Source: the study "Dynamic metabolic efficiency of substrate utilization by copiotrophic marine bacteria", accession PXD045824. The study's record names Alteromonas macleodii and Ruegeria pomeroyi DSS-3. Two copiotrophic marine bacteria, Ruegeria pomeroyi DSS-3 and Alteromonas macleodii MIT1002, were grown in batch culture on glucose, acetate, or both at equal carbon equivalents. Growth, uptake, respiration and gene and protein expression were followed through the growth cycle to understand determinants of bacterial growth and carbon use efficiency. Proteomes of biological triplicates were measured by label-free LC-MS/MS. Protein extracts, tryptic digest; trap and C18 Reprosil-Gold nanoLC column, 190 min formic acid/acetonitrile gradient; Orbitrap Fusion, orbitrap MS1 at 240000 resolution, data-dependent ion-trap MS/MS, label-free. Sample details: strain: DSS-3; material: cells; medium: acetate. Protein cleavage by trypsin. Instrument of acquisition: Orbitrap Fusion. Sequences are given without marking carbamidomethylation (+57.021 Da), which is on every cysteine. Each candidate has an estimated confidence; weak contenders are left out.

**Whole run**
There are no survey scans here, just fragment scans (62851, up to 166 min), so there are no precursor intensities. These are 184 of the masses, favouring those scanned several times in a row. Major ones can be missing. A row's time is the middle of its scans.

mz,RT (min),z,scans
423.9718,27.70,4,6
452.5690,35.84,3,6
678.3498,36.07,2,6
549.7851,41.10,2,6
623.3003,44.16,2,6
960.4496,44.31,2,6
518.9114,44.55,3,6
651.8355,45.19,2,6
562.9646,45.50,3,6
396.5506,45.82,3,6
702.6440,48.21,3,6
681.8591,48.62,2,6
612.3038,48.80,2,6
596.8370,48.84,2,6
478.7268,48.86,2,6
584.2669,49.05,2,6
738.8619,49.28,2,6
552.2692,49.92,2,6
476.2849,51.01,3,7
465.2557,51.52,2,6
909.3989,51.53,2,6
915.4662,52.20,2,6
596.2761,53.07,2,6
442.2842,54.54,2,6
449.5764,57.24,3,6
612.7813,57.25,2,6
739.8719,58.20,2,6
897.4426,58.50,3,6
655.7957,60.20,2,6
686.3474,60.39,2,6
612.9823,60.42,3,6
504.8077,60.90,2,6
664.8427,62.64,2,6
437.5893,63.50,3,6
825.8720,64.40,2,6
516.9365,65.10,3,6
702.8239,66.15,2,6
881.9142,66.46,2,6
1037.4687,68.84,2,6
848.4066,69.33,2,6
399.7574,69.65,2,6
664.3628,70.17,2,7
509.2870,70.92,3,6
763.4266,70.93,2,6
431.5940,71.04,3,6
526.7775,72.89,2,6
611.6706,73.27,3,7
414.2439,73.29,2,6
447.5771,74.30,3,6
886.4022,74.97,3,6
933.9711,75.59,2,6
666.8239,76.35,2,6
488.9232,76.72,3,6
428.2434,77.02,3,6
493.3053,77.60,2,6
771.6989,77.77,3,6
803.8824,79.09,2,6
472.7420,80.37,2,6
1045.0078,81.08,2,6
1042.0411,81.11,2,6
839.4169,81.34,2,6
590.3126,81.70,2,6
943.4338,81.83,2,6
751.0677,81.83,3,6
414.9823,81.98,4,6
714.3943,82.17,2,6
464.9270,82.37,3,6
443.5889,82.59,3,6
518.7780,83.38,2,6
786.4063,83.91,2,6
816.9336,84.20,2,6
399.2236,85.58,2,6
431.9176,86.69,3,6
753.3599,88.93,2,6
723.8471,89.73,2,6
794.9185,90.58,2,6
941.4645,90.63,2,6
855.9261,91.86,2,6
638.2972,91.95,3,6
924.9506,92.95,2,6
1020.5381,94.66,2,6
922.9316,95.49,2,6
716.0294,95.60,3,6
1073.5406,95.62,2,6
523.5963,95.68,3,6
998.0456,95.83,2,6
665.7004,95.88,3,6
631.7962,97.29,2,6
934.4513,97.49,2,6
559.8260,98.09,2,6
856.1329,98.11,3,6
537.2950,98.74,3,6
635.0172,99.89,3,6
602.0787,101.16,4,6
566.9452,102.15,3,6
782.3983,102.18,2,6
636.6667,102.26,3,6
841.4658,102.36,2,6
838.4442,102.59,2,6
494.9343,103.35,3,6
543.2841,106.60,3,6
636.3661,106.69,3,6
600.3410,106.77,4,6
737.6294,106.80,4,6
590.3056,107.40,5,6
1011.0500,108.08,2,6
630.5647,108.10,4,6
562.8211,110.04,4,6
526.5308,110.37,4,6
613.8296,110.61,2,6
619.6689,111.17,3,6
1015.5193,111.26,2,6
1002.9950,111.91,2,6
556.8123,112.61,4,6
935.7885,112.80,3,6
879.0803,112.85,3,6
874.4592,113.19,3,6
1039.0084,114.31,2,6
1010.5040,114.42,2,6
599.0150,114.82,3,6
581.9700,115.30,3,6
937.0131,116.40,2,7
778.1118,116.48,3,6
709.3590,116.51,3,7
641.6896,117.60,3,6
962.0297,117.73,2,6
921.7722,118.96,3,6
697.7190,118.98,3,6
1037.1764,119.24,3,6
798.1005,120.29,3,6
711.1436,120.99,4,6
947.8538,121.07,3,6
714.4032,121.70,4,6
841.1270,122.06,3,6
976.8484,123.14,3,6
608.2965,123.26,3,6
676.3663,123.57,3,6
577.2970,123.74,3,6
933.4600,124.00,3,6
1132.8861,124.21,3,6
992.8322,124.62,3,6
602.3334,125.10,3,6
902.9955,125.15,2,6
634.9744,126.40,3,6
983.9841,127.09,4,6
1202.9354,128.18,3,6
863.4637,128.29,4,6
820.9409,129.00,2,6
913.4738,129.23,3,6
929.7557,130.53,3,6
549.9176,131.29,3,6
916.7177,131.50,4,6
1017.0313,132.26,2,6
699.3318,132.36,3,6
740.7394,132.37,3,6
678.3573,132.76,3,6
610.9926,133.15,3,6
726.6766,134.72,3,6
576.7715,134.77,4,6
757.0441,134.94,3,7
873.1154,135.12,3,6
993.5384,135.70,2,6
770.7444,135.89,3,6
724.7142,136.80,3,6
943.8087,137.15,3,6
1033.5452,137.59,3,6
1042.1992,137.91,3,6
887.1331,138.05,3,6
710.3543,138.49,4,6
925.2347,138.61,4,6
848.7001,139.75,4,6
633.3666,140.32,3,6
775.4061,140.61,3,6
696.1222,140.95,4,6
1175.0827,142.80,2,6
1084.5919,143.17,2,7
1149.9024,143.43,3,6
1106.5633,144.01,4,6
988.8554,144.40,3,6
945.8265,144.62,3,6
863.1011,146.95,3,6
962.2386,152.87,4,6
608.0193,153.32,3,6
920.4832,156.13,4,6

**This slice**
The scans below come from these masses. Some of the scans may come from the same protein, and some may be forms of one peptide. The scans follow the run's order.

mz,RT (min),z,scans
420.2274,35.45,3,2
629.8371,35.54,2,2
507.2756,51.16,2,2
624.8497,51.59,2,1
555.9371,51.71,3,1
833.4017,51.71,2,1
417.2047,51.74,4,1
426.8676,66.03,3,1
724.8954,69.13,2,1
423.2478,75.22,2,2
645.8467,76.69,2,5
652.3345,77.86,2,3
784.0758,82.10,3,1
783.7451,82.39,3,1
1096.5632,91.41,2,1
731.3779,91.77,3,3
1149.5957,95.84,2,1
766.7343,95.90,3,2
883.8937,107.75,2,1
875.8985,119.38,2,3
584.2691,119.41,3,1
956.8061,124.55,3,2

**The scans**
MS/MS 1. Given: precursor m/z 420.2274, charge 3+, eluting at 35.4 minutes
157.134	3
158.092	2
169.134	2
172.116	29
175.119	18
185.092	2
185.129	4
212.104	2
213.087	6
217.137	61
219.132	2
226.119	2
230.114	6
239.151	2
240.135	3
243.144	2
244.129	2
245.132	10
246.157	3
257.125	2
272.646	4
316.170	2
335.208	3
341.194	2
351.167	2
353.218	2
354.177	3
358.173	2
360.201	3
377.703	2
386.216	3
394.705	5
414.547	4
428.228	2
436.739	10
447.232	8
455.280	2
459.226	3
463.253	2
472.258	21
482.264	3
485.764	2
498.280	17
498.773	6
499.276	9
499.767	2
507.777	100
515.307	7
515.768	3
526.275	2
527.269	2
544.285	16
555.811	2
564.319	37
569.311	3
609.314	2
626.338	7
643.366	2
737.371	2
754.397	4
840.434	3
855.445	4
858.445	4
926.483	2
Peak labels:
y1 +R 175.119
y4 +PSR 515.307
y5 +Q 643.366
y6 2+ +Q 386.216
y7 2+ +T 436.739
y8 2+ +A 472.258
y9 2+ +A 507.777
y10 2+ +L 564.319
b2 +ML 245.132
b3 +A 316.170
y1-NH3 158.092
y4-NH3 498.280
y5-NH3 626.338
y6-NH3 754.397
y6-NH3 2+ 377.703
y7-NH3 855.445
y7-NH3 2+ 428.228
y8-NH3 926.483
y8-H2O 2+ 463.253
y9-H2O 2+ 498.773
y10-NH3 2+ 555.811
a2 217.137
int LA-CO 157.134
int PS 185.092
int LA 185.129
int TQ-H2O 212.104
int QP 226.119
int TQ 230.114
int AAT 244.129
int QQ 257.125
int PSR 341.194
int QQP 354.177
int TQQ 358.173
Proposed sequence: MLAATQQPSRR
Estimated confidence: 99%
Other possibilities: none in contention
Source protein: Valine--tRNA ligase (valS, Q5LP30)

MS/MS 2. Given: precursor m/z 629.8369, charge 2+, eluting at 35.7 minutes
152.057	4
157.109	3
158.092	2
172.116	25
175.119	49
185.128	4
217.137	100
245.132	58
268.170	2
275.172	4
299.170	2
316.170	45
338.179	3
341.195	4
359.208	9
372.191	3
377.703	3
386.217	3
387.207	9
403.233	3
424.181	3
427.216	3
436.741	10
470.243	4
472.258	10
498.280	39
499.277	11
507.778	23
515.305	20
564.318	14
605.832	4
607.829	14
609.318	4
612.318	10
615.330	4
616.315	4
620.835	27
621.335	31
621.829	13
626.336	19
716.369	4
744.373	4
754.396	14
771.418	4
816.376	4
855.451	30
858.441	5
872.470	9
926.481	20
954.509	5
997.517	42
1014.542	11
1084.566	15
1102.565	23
Same neutral mass as scan 1, in a different charge state and at about the same time. Recurring here: scan 1's b3, y1, y4, y6 2+, y7 2+, y8 2+, y9 2+ and y10 2+.
Peak labels:
y1 +R 175.119
y4 +PSR 515.305
y6 +QQ 771.418
y6 2+ 386.217
y7 +T 872.470
y7 2+ 436.741
y8 2+ +A 472.258
y9 +A 1014.542
y9 2+ 507.778
y10 2+ +L 564.318
b2 +ML 245.132
b3 +A 316.170
b4 +A 387.207
b6 +TQ 616.315
b7 +Q 744.373
b10 +PSR 1084.566
y1-H2O 157.109
y1-NH3 158.092
y4-NH3 498.280
y5-NH3 626.336
y6-NH3 754.396
y6-NH3 2+ 377.703
y7-NH3 855.451
y8-NH3 926.481
y9-NH3 997.517
b5-H2O 470.243
a2 217.137
p-H2O 2+ 620.835
p-NH3 2+ 621.335
int LA 185.128
int PSR 341.195
int AATQ 372.191
Proposed sequence: MLAATQQPSRR
Estimated confidence: 99%
Other possibilities: none in contention
Source protein: Valine--tRNA ligase (valS, Q5LP30)

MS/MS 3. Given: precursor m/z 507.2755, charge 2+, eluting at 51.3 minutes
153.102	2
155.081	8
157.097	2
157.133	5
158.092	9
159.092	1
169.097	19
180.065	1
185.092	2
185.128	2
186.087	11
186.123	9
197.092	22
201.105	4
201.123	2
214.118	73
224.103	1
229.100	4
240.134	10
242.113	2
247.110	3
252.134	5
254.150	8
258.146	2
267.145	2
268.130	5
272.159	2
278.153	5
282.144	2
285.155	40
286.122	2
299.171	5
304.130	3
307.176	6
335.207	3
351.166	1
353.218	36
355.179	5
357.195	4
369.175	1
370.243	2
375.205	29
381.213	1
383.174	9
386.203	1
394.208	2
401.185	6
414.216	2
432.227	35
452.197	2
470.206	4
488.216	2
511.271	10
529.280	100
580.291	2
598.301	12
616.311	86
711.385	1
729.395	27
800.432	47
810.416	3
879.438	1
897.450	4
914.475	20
Peak labels:
y2 +MK 278.153
y3 +P 375.205
y4 +G 432.227
y5 +P 529.280
y6 +S 616.311
y7 +I 729.395
y8 +A 800.432
y9 +N 914.475
b2 +VN 214.118
b3 +A 285.155
y3-H2O 357.195
y4-H2O 414.216
y6-H2O 598.301
y7-H2O 711.385
y9-NH3 897.450
b2-NH3 197.092
b3-H2O 267.145
b3-NH3 268.130
b4-NH3 381.213
a2 186.123
int PG 155.081
int SP-CO 157.097
int AI-CO 157.133
int NA-CO 158.092
int SP 185.092
int AI 185.128
int NA 186.087
int PM-CO 201.105
int IS 201.123
int SPG-H2O 224.103
int PM 229.100
int SPG 242.113
int PGP 252.134
int AIS-H2O 254.150
int AIS 272.159
int GPM 286.122
int NAI 299.171
int PGPM 383.174
int NAIS 386.203
Proposed sequence: VNAISPGPMK
Estimated confidence: 99%
Other possibilities: none in contention
Source protein: Enoyl-[acyl-carrier-protein] reductase [NADH] (fabI-3, Q5LKE2)

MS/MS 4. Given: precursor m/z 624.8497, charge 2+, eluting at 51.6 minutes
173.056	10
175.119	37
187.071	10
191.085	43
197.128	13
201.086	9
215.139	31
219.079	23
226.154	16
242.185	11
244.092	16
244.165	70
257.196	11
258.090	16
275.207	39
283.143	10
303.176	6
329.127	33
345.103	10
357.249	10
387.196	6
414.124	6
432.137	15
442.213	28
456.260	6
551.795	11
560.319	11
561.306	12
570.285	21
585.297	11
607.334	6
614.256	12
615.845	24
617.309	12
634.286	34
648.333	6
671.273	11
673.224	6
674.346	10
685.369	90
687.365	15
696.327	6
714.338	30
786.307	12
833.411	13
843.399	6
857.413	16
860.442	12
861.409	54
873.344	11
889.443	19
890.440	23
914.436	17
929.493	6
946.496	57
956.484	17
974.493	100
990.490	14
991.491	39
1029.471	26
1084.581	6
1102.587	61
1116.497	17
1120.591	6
Peak labels:
y2 +KK 275.207
b4 456.260
b5 +E 585.297
b6 +E 714.338
b7 +F 861.409
b8 +L 974.493
b9 +K 1102.587
b9 2+ 551.795
y2-H2O 257.196
b6-H2O 696.327
b7-H2O 843.399
b8-H2O 956.484
b9-H2O 1084.581
a2 215.139
a7 833.411
a8 946.496
p-H2O 2+ 615.845
Proposed sequence: ELGREEFLKK
Estimated confidence: 99%
Other possibilities: none in contention
Source protein: Valine--tRNA ligase (valS, Q5LP30)
Further peaks fit a co-eluting peptide: MSDGGDPCALPK, charge 2, m/z 624.27; its peaks: b2 219.079, y2 244.165, y3 357.249, y6 685.369, y8 857.413, y9 914.436, y10 1029.471, y11 1116.497

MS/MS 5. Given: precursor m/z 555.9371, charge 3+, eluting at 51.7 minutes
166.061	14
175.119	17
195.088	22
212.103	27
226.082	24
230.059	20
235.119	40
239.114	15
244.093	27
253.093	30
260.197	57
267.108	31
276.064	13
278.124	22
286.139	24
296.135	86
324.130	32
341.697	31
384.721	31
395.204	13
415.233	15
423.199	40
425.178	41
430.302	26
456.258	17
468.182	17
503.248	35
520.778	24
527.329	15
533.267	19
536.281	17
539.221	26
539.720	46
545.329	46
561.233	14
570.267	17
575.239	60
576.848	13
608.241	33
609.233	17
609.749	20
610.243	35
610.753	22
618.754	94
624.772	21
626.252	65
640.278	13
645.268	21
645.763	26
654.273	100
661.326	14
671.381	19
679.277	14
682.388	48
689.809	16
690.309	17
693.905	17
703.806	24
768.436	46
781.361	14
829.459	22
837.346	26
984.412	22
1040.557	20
Peak labels:
y2 +IK 260.197
y4 +AV 430.302
y5 +D 545.329
y6 +H 682.388
y6 2+ 341.697
y7 +F 829.459
y7 2+ 415.233
y9 +PN 1040.557
y9 2+ 520.778
y13 3+ 503.248
b3 +TGH 296.135
b4 +E 425.178
b5 +N 539.221
b6 +S 626.252
b8 +PN 837.346
b9 +F 984.412
b11 2+ +HD 618.754
b12 2+ +A 654.273
b13 2+ +V 703.806
b3-H2O 278.124
b6-H2O 608.241
b11-H2O 2+ 609.749
b11-NH3 2+ 610.243
b12-H2O 2+ 645.268
b12-NH3 2+ 645.763
int GH 195.088
int PN 212.103
int EN-H2O 226.082
int HE-CO 239.114
int EN 244.093
int HD 253.093
int HE 267.108
int DAV 286.139
int GHE 324.130
int HDAV 423.199
int HENS 468.182
Proposed sequence: TGHENSPNFHDAVIK
Estimated confidence: 99%
Other possibilities: none in contention
Source protein: Valine--tRNA ligase (valS, Q5LP30)

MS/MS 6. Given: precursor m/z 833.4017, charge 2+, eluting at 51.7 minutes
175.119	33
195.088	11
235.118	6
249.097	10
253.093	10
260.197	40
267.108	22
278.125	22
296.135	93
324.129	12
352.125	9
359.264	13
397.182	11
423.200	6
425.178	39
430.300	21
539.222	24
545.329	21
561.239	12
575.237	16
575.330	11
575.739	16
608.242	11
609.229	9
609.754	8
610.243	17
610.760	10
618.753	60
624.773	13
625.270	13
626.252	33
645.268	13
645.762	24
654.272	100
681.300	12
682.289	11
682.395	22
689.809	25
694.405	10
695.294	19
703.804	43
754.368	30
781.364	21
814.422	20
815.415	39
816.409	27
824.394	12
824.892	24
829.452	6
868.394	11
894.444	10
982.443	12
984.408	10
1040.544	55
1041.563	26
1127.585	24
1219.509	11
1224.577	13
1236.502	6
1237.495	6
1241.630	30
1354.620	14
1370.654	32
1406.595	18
Same neutral mass as scan 5, at another charge and at about the same time. Recurring here: that scan's b12 2+, b13 2+, y2, y4, y5, y6, y7 and y9.
Peak labels:
y2 +IK 260.197
y3 +V 359.264
y4 +A 430.300
y5 +D 545.329
y6 +H 682.395
y7 +F 829.452
y9 +PN 1040.544
y10 +S 1127.585
y11 +N 1241.630
y12 +E 1370.654
y13 2+ +H 754.368
b3 +TGH 296.135
b4 +E 425.178
b5 +N 539.222
b6 +S 626.252
b9 +PNF 984.408
b10 2+ +H 561.239
b11 +D 1236.502
b11 2+ 618.753
b12 2+ +A 654.272
b13 +V 1406.595
b13 2+ 703.804
b3-H2O 278.125
b6-H2O 608.242
b6-NH3 609.229
b11-H2O 2+ 609.754
b11-NH3 2+ 610.243
b12-H2O 2+ 645.268
b12-NH3 2+ 645.762
b13-NH3 2+ 695.294
a4 397.182
p-H2O 2+ 824.394
p-NH3 2+ 824.892
int GH 195.088
int HE-H2O 249.097
int HD 253.093
int HE 267.108
int GHE 324.129
int HDAV 423.200
int PNFHDA 682.289
b11 iso1 1237.495
Proposed sequence: TGHENSPNFHDAVIK
Estimated confidence: 99%
Other possibilities: none in contention
Source protein: Valine--tRNA ligase (valS, Q5LP30)

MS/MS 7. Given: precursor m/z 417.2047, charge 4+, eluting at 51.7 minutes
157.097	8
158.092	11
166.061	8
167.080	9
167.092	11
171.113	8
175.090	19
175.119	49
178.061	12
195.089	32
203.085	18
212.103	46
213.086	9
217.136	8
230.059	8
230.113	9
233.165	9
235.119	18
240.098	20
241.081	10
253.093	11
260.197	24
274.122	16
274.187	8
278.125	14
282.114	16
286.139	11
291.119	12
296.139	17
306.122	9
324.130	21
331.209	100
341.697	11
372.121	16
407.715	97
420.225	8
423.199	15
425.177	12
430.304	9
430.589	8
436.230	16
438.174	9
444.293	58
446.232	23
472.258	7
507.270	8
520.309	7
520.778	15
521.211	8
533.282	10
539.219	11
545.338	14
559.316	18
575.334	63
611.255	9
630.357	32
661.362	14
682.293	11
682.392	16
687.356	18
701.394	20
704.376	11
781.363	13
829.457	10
Same neutral mass as scan 5, in a different charge state and at about the same time. Recurring here: scan 5's b5, y2, y4, y5, y6, y6 2+, y7 and y9 2+.
Peak labels:
y2 +IK 260.197
y4 +AV 430.304
y5 +D 545.338
y6 +H 682.392
y6 2+ 341.697
y7 +F 829.457
y8 2+ +N 472.258
y9 2+ +P 520.778
b3 +TGH 296.139
b4 +E 425.177
b5 +N 539.219
b3-H2O 278.125
b5-H2O 521.211
Proposed sequence: TGHENSPNFHDAVIK
Estimated confidence: 90%
Other possibilities: none in contention
Source protein: Valine--tRNA ligase (valS, Q5LP30)

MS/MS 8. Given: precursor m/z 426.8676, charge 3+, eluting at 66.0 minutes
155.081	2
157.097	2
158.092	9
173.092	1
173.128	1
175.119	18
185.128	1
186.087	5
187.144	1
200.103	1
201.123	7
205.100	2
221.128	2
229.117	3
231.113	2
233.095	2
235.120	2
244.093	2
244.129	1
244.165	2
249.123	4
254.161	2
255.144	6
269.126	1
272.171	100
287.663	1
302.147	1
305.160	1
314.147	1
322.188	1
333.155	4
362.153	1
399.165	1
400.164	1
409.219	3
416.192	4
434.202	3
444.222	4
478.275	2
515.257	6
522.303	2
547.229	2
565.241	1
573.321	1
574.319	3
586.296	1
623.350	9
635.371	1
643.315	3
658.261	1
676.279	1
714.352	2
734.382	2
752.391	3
Peak labels:
y1 +R 175.119
y2 +P 272.171
y4 +GD 444.222
y5 +A 515.257
y6 +A 586.296
y7 +G 643.315
y8 +A 714.352
b2 +NA 186.087
b3 +F 333.155
b4 +T 434.202
b5 +M 565.241
y2-H2O 254.161
y2-NH3 255.144
b4-H2O 416.192
b5-H2O 547.229
b7-NH3 676.279
a2 158.092
a3 305.160
int AGA 200.103
int TM-CO 205.100
int FT-CO 221.128
int FT-H2O 231.113
int TM 233.095
int AGD 244.093
int FT 249.123
Proposed sequence: NAFTMAGAAGDPR
Estimated confidence: 99%
Other possibilities: none in contention
Source protein: Valine--tRNA ligase (valS, Q5LP30)

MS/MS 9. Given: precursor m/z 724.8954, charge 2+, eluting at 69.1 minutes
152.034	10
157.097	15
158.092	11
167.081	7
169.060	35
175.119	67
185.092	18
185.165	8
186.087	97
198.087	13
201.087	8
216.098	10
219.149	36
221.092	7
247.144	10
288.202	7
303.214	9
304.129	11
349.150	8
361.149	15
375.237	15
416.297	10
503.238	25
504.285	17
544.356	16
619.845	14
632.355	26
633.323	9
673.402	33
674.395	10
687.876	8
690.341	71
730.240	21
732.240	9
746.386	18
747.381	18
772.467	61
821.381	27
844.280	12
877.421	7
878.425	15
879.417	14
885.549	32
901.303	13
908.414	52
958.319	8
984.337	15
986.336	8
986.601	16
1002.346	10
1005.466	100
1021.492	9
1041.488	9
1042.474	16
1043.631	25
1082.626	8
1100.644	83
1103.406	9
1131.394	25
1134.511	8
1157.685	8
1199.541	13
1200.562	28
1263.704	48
Peak labels:
y1 +R 175.119
y2 +K 303.214
y3 +L 416.297
y4 +Q 544.356
y5 +E 673.402
y6 +V 772.467
y7 +I 885.549
y8 +T 986.601
y10 +GG 1100.644
y11 +Y 1263.704
y11 2+ 632.355
b2 +GQ 186.087
b3 +Y 349.150
y10-H2O 1082.626
y12-NH3 2+ 687.876
b2-NH3 169.060
a2 158.092
int GGT-H2O 198.087
int GGT 216.098
int YG 221.092
Proposed sequence: GQYGGTIVEQLKR
Estimated confidence: 99%
Other possibilities: none in contention
Source protein: Valine--tRNA ligase (valS, Q5LP30)

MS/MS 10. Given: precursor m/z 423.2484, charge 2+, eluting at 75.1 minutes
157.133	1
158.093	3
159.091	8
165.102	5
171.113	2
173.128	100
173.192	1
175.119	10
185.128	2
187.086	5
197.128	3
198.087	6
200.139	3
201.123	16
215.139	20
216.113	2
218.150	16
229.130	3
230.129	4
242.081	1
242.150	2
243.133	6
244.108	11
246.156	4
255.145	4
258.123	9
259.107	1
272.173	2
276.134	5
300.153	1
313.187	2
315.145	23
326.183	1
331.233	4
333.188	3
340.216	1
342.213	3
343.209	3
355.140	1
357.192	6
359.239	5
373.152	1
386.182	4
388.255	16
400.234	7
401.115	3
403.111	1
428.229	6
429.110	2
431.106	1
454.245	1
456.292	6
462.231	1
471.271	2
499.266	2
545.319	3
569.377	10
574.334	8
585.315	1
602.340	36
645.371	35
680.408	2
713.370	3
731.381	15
Peak labels:
y2 +AK 218.150
y3 +I 331.233
y4 +G 388.255
y5 +W 574.334
y6 +A 645.371
b2 +SI 201.123
y2-H2O 200.139
a2 173.128
int IA-CO 157.133
int GI 171.113
int IA 185.128
int WG-CO 216.113
int AW-CO 230.129
int GIA 242.150
int WG 244.108
int AW 258.123
int AWG 315.145
int WGI 357.192
int IAWG 428.229
immonium W 159.091
Proposed sequence: SIAWGIAK
Estimated confidence: 99%
Other possibilities: none in contention
Source protein: Enoyl-[acyl-carrier-protein] reductase [NADH] (fabI-3, Q5LKE2)
Further peaks fit a co-eluting peptide: LEGWLAR, charge 2, m/z 422.74; its peaks: y1 175.119, b2 243.133, y2 246.156, b3 300.153, y3 359.239, y4 545.319, y5 602.340, y6 731.381

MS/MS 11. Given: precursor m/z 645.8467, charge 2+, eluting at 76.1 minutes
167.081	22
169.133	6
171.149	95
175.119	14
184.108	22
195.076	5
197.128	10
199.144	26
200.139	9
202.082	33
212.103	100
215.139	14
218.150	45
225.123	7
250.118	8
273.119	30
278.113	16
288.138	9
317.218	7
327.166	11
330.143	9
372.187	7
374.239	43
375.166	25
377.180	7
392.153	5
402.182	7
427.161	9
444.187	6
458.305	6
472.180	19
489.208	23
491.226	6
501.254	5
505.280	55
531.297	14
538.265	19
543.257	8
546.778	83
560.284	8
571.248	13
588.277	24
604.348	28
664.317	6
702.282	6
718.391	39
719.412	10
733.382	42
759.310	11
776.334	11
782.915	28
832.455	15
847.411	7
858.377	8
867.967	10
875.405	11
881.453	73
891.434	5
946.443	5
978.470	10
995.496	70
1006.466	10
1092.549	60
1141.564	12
Peak labels:
y2 +AK 218.150
y3 +V 317.218
y4 +G 374.239
y5 +M 505.280
y6 +V 604.348
y7 +N 718.391
y8 +Y 881.453
y9 +N 995.496
y10 +P 1092.549
y10 2+ 546.778
b2 +VV 199.144
y2-H2O 200.139
y9-NH3 978.470
y10-NH3 2+ 538.265
a2 171.149
int VP-CO 169.133
int PN-CO 184.108
int VP 197.128
int PN 212.103
int NY-CO 250.118
int NY 278.113
int VMG 288.138
int PNY 375.166
int YNV 377.180
int NYN 392.153
int NVMG 402.182
int PNYN 489.208
int NYNV 491.226
int PNYNV 588.277
Proposed sequence: VVPNYNVMGVAK
Estimated confidence: 99%
Other possibilities: none in contention
Source protein: Enoyl-[acyl-carrier-protein] reductase [NADH] (fabI-3, Q5LKE2)

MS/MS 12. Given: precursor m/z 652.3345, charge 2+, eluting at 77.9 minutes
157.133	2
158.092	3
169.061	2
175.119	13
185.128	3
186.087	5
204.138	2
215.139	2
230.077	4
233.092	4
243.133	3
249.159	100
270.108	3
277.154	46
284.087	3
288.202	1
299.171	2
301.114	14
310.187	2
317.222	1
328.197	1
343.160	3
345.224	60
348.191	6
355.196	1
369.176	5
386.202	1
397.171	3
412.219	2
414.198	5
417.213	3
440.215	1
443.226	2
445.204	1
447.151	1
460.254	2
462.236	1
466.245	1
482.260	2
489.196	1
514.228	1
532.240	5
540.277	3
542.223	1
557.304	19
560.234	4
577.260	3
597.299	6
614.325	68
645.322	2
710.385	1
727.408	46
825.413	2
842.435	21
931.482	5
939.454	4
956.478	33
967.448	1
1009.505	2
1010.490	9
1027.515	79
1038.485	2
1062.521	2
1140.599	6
Peak labels:
y1 +R 175.119
y2 +I 288.202
y3 +G 345.224
y4 +D 460.254
y5 +P 557.304
y6 +G 614.325
y7 +L 727.408
y8 +D 842.435
y9 +N 956.478
y10 +A 1027.515
y11 +L 1140.599
b2 +YL 277.154
b3 +A 348.191
b4 +N 462.236
b5 +D 577.260
y1-NH3 158.092
y3-NH3 328.197
y4-NH3 443.226
y5-NH3 540.277
y6-NH3 597.299
y7-NH3 710.385
y8-NH3 825.413
y9-NH3 939.454
y10-H2O 1009.505
y10-NH3 1010.490
b4-NH3 445.204
b5-NH3 560.234
a2 249.159
int LA-CO 157.133
int LA 185.128
int AN 186.087
int ND 230.077
int GPD 270.108
int LAN 299.171
int AND 301.114
int NDL 343.160
int LAND 414.198
Proposed sequence: YLANDLGPDGIR
Estimated confidence: 99%
Other possibilities: none in contention
Source protein: Enoyl-[acyl-carrier-protein] reductase [NADH] (fabI-3, Q5LKE2)

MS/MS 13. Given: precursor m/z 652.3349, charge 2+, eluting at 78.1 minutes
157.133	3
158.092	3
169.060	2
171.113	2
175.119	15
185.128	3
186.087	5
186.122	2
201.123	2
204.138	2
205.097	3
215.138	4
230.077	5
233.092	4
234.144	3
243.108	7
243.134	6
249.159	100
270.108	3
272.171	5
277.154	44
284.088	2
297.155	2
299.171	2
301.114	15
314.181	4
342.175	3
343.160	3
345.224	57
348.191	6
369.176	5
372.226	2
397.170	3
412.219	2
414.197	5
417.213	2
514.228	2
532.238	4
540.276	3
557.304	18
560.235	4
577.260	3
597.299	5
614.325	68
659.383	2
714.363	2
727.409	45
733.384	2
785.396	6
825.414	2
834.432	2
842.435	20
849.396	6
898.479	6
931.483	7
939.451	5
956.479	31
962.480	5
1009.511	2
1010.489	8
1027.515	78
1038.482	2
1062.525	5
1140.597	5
The same precursor as scan 12 and at about the same time. Recurring here: that scan's y3, y5, y6, y7, y8, y9, y10 and y11.
Peak labels:
y1 +R 175.119
y3 +GI 345.224
y5 +PD 557.304
y6 +G 614.325
y7 +L 727.409
y8 +D 842.435
y9 +N 956.479
y10 +A 1027.515
y11 +L 1140.597
b2 +YL 277.154
b3 +A 348.191
b5 +ND 577.260
y1-NH3 158.092
y5-NH3 540.276
y6-NH3 597.299
y8-NH3 825.414
y9-NH3 939.451
y10-H2O 1009.511
y10-NH3 1010.489
b5-NH3 560.235
a2 249.159
int LA-CO 157.133
int LG 171.113
int LA 185.128
int AN 186.087
int ND 230.077
int GPD 270.108
int LAN 299.171
int AND 301.114
int NDL 343.160
int LAND 414.197
Proposed sequence: YLANDLGPDGIR
Estimated confidence: 99%
Other possibilities: none in contention
Source protein: Enoyl-[acyl-carrier-protein] reductase [NADH] (fabI-3, Q5LKE2)

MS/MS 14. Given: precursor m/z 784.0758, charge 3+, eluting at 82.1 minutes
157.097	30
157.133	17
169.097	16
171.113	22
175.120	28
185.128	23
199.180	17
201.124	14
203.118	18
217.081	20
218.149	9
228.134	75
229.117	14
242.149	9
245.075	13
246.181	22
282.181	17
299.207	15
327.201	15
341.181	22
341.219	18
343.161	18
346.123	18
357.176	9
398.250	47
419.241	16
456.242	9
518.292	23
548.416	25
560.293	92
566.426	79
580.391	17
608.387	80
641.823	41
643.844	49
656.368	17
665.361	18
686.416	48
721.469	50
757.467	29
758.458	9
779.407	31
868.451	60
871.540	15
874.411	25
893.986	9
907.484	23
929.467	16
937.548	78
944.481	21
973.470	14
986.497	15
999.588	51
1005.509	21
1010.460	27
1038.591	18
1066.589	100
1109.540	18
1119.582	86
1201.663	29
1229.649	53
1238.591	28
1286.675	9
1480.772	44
Peak labels:
y2 +VK 246.181
y6 518.292
y7 +F 665.361
y8 +N 779.407
y11 +PDK 1119.582
y11 2+ 560.293
y12 2+ +Y 641.823
b3 +RQI 398.250
b5 +PI 608.387
b6 +I 721.469
b8 +TD 937.548
b9 +E 1066.589
b10 +Y 1229.649
b16 2+ 944.481
y3-H2O 299.207
a5 580.391
a9 1038.591
a10 1201.663
int AV 171.113
int TD 217.081
int GAV 228.134
int QI 242.149
int DE 245.075
int PDK 341.181
int TDE 346.123
Proposed sequence: RQIPIITDEYPDKNFGSGAVK selected as M+2
Estimated confidence: 90%
Other possibilities: none in contention
Source protein: Valine--tRNA ligase (valS, Q5LP30)

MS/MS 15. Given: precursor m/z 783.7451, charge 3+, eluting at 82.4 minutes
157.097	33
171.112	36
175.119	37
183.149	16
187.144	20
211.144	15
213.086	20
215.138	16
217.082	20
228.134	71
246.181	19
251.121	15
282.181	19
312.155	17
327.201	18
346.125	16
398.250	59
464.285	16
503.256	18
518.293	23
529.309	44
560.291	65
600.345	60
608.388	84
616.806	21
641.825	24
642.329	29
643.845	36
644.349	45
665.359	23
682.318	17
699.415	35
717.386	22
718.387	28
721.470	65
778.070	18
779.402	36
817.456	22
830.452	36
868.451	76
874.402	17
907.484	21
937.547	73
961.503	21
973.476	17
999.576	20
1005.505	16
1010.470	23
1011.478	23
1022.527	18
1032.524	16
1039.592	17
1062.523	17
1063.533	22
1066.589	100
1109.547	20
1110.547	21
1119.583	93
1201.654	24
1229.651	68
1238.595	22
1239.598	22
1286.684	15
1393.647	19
Peak labels:
y2 +VK 246.181
y6 518.293
y7 +F 665.359
y8 +N 779.402
y10 +DK 1022.527
y11 +P 1119.583
y11 2+ 560.291
y12 2+ +Y 641.825
y19 2+ 1032.524
b3 +RQI 398.250
b5 +PI 608.388
b6 +I 721.470
b8 +TD 937.547
b9 +E 1066.589
b10 +Y 1229.651
y10-NH3 1005.505
y10-NH3 2+ 503.256
a10 1201.654
int AV 171.112
int IP-CO 183.149
int IT-CO 187.144
int IP 211.144
int PD 213.086
int IT 215.138
int TD 217.082
int GAV 228.134
int TDE 346.125
y12 2+ iso1 642.329
Proposed sequence: RQIPIITDEYPDKNFGSGAVK selected as M+1
Estimated confidence: 90%
Other possibilities: none in contention
Source protein: Valine--tRNA ligase (valS, Q5LP30)

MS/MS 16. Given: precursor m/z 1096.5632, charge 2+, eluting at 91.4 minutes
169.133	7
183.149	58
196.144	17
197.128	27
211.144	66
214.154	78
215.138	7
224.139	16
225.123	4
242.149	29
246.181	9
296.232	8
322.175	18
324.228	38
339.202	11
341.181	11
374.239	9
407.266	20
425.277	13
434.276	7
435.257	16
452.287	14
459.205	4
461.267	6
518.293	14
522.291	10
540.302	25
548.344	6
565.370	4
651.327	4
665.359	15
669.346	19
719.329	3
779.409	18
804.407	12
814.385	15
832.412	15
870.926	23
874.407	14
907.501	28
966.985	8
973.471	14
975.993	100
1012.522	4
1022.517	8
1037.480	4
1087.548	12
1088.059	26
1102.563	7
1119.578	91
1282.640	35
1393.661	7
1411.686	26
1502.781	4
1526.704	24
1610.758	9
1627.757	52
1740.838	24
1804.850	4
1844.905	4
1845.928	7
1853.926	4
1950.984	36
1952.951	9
Peak labels:
y2 +VK 246.181
y4 +GA 374.239
y5 +S 461.267
y6 +G 518.293
y7 +F 665.359
y8 +N 779.409
y9 +K 907.501
y10 +D 1022.517
y11 +P 1119.578
y12 +Y 1282.640
y13 +E 1411.686
y14 +D 1526.704
y15 +T 1627.757
y15 2+ 814.385
y16 +I 1740.838
y16 2+ 870.926
y17 +I 1853.926
y18 +P 1950.984
y18 2+ 975.993
b2 +QI 242.149
b3 +P 339.202
b4 +I 452.287
b5 +I 565.370
y13-H2O 1393.661
y18-H2O 2+ 966.985
b2-H2O 224.139
b2-NH3 225.123
b3-NH3 322.175
b4-H2O 434.276
b4-NH3 435.257
b5-NH3 548.344
a2 214.154
p-NH3 2+ 1088.059
int IP-CO 183.149
int IT-H2O 197.128
int IP 211.144
int IT 215.138
int IPI 324.228
int PDK 341.181
int PIIT 425.277
int ITDE 459.205
int PIITD 540.302
int PIITDE 669.346
Proposed sequence: QIPIITDEYPDKNFGSGAVK
Estimated confidence: 99%
Other possibilities: none in contention
Source protein: Valine--tRNA ligase (valS, Q5LP30)

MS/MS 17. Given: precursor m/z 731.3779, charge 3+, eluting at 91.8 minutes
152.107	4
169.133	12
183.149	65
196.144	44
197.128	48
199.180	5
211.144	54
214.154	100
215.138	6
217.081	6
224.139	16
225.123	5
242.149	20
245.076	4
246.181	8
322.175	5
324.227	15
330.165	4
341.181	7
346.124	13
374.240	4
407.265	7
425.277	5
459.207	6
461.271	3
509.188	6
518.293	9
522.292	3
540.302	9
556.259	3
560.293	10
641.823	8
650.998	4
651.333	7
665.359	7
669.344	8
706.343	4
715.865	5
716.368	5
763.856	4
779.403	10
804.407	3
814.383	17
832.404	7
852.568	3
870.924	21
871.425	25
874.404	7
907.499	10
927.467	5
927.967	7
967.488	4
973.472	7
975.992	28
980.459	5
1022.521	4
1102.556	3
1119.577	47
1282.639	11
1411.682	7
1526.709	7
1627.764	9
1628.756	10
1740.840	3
Same neutral mass as scan 16, in a different charge state and at about the same time. Recurring here: that scan's y12, y13, y14, y15, y15 2+, y16, y16 2+ and y18 2+.
Peak labels:
y2 +VK 246.181
y4 +GA 374.240
y5 +S 461.271
y6 +G 518.293
y7 +F 665.359
y8 +N 779.403
y9 +K 907.499
y10 +D 1022.521
y11 +P 1119.577
y11 2+ 560.293
y12 +Y 1282.639
y12 2+ 641.823
y13 +E 1411.682
y13 2+ 706.343
y14 +D 1526.709
y14 2+ 763.856
y15 +T 1627.764
y15 2+ 814.383
y16 +I 1740.840
y16 2+ 870.924
y17 2+ +I 927.467
y18 2+ +P 975.992
y18 3+ 650.998
b2 +QI 242.149
y11-NH3 1102.556
y18-NH3 2+ 967.488
b2-H2O 224.139
b2-NH3 225.123
b3-NH3 322.175
a2 214.154
int IP-CO 183.149
int IT-H2O 197.128
int IP 211.144
int IT 215.138
int TD 217.081
int DE 245.076
int IPI 324.227
int ITD 330.165
int PDK 341.181
int TDE 346.124
int PIIT 425.277
int ITDE 459.207
int TDEY 509.188
int PIITD 540.302
int PIITDE 669.344
y18 3+ iso1 651.333
y16 2+ iso1 871.425
y17 2+ iso1 927.967
y15 iso1 1628.756
Proposed sequence: QIPIITDEYPDKNFGSGAVK
Estimated confidence: 99%
Other possibilities: none in contention
Source protein: Valine--tRNA ligase (valS, Q5LP30)

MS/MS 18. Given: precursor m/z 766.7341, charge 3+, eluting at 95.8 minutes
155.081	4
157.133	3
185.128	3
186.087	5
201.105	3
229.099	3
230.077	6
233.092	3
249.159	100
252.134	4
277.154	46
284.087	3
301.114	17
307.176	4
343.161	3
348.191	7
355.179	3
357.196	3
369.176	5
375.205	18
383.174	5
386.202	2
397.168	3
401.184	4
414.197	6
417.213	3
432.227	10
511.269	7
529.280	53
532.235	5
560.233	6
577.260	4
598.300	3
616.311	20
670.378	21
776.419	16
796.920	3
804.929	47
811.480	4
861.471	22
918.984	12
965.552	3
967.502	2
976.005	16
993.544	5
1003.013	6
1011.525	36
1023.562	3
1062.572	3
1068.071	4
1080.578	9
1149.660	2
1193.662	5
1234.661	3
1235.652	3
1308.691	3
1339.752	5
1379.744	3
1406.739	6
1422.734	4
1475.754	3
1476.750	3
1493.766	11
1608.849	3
Relative to scan 13, this peptide measures about 994.53 Da heavier. Shared peaks include that scan's b2, b3 and b5. Shifted by that mass: that scan's y3 to 1339.752 (y13 here), y6 to 1608.849 (y16 here).
Peak labels:
y3 +PMK 375.205
y4 +G 432.227
y5 +P 529.280
y6 +S 616.311
y13 1339.752
y13 2+ 670.378
y15 2+ +PD 776.419
y16 +G 1608.849
y16 2+ 804.929
y17 2+ +L 861.471
y18 2+ +D 918.984
y19 2+ +N 976.005
y20 2+ +A 1011.525
y21 2+ +L 1068.071
b2 +YL 277.154
b3 +A 348.191
b5 +ND 577.260
y3-H2O 357.196
y6-H2O 598.300
y20-NH3 2+ 1003.013
b5-NH3 560.233
a2 249.159
int GP 155.081
int LA-CO 157.133
int LA 185.128
int AN 186.087
int PM-CO 201.105
int PM 229.099
int ND 230.077
int PGP 252.134
int AND 301.114
int NDL 343.161
int PGPM 383.174
int NAIS 386.202
int LAND 414.197
Proposed sequence: YLANDLGPDGIRVNAISPGPMK
Estimated confidence: 99%
Other possibilities: none in contention
Source protein: Enoyl-[acyl-carrier-protein] reductase [NADH] (fabI-3, Q5LKE2)

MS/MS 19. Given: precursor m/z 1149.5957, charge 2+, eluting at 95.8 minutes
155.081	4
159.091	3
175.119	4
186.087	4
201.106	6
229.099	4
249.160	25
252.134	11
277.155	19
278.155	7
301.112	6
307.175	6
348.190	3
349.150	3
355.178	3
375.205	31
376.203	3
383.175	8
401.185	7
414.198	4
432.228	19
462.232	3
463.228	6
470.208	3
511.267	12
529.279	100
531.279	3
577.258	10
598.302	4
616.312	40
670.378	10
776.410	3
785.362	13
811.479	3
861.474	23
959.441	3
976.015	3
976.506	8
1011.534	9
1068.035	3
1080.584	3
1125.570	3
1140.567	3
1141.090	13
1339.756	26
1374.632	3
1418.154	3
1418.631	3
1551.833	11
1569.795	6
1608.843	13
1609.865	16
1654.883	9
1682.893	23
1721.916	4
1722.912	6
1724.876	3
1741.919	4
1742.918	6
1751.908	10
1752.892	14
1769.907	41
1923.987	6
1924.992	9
The same neutral mass as scan 18, in a different charge state and at about the same time. The peaks in common include scan 18's y6, y13, y13 2+, y15 2+, y16, y17 2+, y19 2+ and y20 2+.
Peak labels:
y2 +MK 278.155
y3 +P 375.205
y4 +G 432.228
y5 +P 529.279
y6 +S 616.312
y13 1339.756
y13 2+ 670.378
y15 +PD 1551.833
y15 2+ 776.410
y16 +G 1608.843
y17 +L 1721.916
y17 2+ 861.474
y19 2+ +ND 976.015
y20 2+ +A 1011.534
b2 +YL 277.155
b3 +A 348.190
b4 +N 462.232
b5 +D 577.258
b9 959.441
b15 1569.795
b16 +I 1682.893
b17 +S 1769.907
b19 +PG 1923.987
y6-H2O 598.302
b17-H2O 1751.908
b17-NH3 1752.892
b21-NH3 2+ 1068.035
a2 249.160
a16 1654.883
a17 1741.919
p-NH3 2+ 1141.090
int GP 155.081
int AN 186.087
int PM-CO 201.106
int PM 229.099
int PGP 252.134
int AND 301.112
int PGPM 383.175
int LAND 414.198
y17 iso1 1722.912
a17 iso1 1742.918
b19 iso1 1924.992
Proposed sequence: YLANDLGPDGIRVNAISPGPMK
Estimated confidence: 99%
Other possibilities: none in contention
Source protein: Enoyl-[acyl-carrier-protein] reductase [NADH] (fabI-3, Q5LKE2)

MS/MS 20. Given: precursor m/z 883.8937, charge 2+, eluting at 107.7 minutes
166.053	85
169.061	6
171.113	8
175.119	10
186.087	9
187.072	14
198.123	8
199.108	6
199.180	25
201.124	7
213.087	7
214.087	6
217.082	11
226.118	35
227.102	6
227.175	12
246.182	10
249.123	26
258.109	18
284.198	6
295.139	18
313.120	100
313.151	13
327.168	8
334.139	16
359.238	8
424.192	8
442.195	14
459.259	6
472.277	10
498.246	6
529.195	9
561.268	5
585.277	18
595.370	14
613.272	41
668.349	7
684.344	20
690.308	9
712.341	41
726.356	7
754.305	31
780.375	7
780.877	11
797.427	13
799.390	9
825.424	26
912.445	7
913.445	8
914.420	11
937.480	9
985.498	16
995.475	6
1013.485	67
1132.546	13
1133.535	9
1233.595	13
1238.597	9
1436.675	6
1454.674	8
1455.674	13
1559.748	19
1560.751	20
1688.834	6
Peak labels:
y1 +M(ox) 166.053
y2 +F 313.120
y4 +SE 529.195
y6 +PQ 754.305
b6 613.272
b7 +V 712.341
b8 +L 825.424
b10 +GM 1013.485
b12 +PQ 1238.597
b14 +SE 1454.674
y2-CH4SO 249.123
y6-CH4SO 690.308
b10-H2O 995.475
b10-H2O 2+ 498.246
a6 585.277
a7 684.344
int LG 171.113
int PQ-CO 198.123
int SE 217.082
int PQ 226.118
int PQS-H2O 295.139
int PQS 313.151
int PQSE 442.195
b14 iso1 1455.674
Proposed sequence: VDGGFHVLGMPQSEFM(ox)
Estimated confidence: 90%
Other possibilities: none in contention
Source protein: Enoyl-[acyl-carrier-protein] reductase [NADH] (fabI-3, Q5LKE2)
Further peaks fit a co-eluting peptide: GQTGLSVAFDLPTQTGYDSDHVLAR, charge 3, m/z 883.43; its peaks: y1 175.119, b2 186.087, y3 359.238, y5 595.370, y7 797.427, y14 1559.748

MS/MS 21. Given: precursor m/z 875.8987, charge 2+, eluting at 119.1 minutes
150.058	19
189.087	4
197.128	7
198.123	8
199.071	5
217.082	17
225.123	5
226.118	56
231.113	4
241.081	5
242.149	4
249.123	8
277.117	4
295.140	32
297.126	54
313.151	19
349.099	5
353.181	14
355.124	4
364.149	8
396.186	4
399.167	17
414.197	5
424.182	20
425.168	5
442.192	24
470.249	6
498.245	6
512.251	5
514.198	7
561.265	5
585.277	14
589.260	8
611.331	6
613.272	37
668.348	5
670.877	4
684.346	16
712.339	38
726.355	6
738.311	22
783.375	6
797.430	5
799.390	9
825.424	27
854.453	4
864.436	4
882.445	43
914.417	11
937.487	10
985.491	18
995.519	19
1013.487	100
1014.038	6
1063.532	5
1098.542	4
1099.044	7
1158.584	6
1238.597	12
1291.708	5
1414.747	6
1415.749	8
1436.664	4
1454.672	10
Compared with scan 20, the neutral mass is about 15.99 Da lighter. Shared peaks include scan 20's b6, b7, b8, b10, b12 and b14. Shifted by that mass: that scan's y1 to 150.058, y2 to 297.126, y6 to 738.311.
Peak labels:
y1 +M 150.058
y2 +F 297.126
y6 738.311
b6 613.272
b7 +V 712.339
b8 +L 825.424
b9 +G 882.445
b10 +M 1013.487
b12 +PQ 1238.597
b14 +SE 1454.672
b9-H2O 864.436
b10-H2O 2+ 498.245
b14-H2O 1436.664
a6 585.277
a7 684.346
a8 797.430
a9 854.453
a10 985.491
int SE-CO 189.087
int PQ-CO 198.123
int SE-H2O 199.071
int SE 217.082
int PQ 226.118
int EF-CO 249.123
int EF 277.117
int PQS-H2O 295.140
int PQS 313.151
int SEF 364.149
int PQSE 442.192
int PQSEF 589.260
Proposed sequence: VDGGFHVLGMPQSEFM
Estimated confidence: 99%
Other possibilities: none in contention
Source protein: Enoyl-[acyl-carrier-protein] reductase [NADH] (fabI-3, Q5LKE2)

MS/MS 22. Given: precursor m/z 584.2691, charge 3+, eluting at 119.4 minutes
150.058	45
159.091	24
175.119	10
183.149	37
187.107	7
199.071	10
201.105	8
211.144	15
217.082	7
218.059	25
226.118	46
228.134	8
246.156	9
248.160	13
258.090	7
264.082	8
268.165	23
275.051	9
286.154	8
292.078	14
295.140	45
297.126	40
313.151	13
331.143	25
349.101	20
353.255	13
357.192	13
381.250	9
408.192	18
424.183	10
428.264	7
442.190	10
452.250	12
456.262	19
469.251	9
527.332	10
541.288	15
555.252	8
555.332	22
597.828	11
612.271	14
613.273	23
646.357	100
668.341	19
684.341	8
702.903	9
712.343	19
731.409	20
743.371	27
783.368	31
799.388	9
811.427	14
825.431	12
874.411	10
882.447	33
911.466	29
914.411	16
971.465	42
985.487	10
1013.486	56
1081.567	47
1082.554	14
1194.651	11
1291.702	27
The same neutral mass as scan 21, at another charge and at about the same time. Shared peaks include scan 21's b6, b7, b8, b9, b10, y1 and y2.
Peak labels:
y1 +M 150.058
y2 +F 297.126
b6 613.273
b7 +V 712.343
b8 +L 825.431
b9 +G 882.447
b10 +M 1013.486
a2 187.107
a7 684.341
a10 985.487
Proposed sequence: VDGGFHVLGMPQSEFM
Estimated confidence: 90%
Other possibilities: none in contention
Source protein: Enoyl-[acyl-carrier-protein] reductase [NADH] (fabI-3, Q5LKE2)
Further peaks fit a co-eluting peptide: MCGLPIGIKDLFCTK, charge 3, m/z 584.97; its peaks: y2 248.160, b2 292.078, b3 349.101, y3 408.192, y5 668.341, y6 783.368, y7 911.466, y9 1081.567, y10 1194.651, y11 1291.702

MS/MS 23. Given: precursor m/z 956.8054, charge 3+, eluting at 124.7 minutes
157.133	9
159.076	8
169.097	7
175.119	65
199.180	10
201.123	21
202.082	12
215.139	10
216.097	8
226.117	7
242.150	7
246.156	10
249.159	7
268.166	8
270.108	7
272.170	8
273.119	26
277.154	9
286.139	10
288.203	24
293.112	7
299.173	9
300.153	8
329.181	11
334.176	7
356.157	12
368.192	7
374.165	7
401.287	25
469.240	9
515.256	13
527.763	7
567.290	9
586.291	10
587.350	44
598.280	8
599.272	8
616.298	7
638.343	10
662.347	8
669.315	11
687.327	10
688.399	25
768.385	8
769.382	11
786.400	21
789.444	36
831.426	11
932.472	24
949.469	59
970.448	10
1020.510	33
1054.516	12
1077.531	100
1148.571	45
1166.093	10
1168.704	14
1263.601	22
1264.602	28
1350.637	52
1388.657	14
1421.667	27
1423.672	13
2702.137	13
Peak labels:
y1 +R 175.119
y2 +I 288.203
y3 +I 401.287
y5 +GE 587.350
y6 +T 688.399
y7 +T 789.444
y8 +C 949.469
y9 +A 1020.510
y10 +G 1077.531
y11 +A 1148.571
y12 +D 1263.601
y13 +S 1350.637
y14 +A 1421.667
b2 +SN 202.082
b3 +A 273.119
b4 +T 374.165
b6 +LE 616.298
b7 +A 687.327
b8 +V 786.400
b4-H2O 356.157
b5-H2O 469.240
b6-H2O 598.280
b6-NH3 599.272
b7-H2O 669.315
b8-H2O 768.385
b8-NH3 769.382
b12-H2O 1054.516
int GT 159.076
int TL 215.139
int GGT 216.097
int YL-CO 249.159
int YL 277.154
int EAV 300.153
int GTAV 329.181
int AVY 334.176
y12 iso1 1264.602
Proposed sequence: SNATLEAVGGTAVYLASDAGACTTGEIIR
Estimated confidence: 99%
Other possibilities: none in contention
Source protein: Enoyl-[acyl-carrier-protein] reductase [NADH] (fabI-3, Q5LKE2)

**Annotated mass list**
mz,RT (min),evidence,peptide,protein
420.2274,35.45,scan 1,MLAATQQPSRR,valS
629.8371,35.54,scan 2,MLAATQQPSRR,valS
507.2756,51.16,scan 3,VNAISPGPMK,fabI-3
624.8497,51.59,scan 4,ELGREEFLKK,valS
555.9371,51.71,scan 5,TGHENSPNFHDAVIK,valS
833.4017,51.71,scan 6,TGHENSPNFHDAVIK,valS
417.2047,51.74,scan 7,TGHENSPNFHDAVIK,valS
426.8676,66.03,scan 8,NAFTMAGAAGDPR,valS
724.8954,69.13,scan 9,GQYGGTIVEQLKR,valS
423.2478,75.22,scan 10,SIAWGIAK,fabI-3
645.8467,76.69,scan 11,VVPNYNVMGVAK,fabI-3
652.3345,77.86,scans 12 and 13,YLANDLGPDGIR,fabI-3
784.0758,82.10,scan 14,RQIPIITDEYPDKNFGSGAVK selected as M+2,valS
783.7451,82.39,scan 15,RQIPIITDEYPDKNFGSGAVK selected as M+1,valS
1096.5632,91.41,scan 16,QIPIITDEYPDKNFGSGAVK,valS
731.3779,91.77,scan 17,QIPIITDEYPDKNFGSGAVK,valS
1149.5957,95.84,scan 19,YLANDLGPDGIRVNAISPGPMK,fabI-3
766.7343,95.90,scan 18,YLANDLGPDGIRVNAISPGPMK,fabI-3
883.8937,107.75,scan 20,VDGGFHVLGMPQSEFM(ox),fabI-3
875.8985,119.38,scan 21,VDGGFHVLGMPQSEFM,fabI-3
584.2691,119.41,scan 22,VDGGFHVLGMPQSEFM,fabI-3
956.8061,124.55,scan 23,SNATLEAVGGTAVYLASDAGACTTGEIIR,fabI-3

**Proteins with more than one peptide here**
- Scans 1, 2, 4, 5, 6, 7, 8, 9, 14, 15, 16 and 17: 7 peptides of Valine--tRNA ligase (valS, Q5LP30). These scans cover residues 96-116, 122-134, 144-171 and 290-310 of its 1020 residues.
- Scans 3, 10, 11, 12, 13, 18, 19, 20, 21, 22 and 23: 7 peptides of Enoyl-[acyl-carrier-protein] reductase [NADH] (fabI-3, Q5LKE2). These scans cover residues 20-27, 153-164, 173-194 and 219-263 of its 263 residues.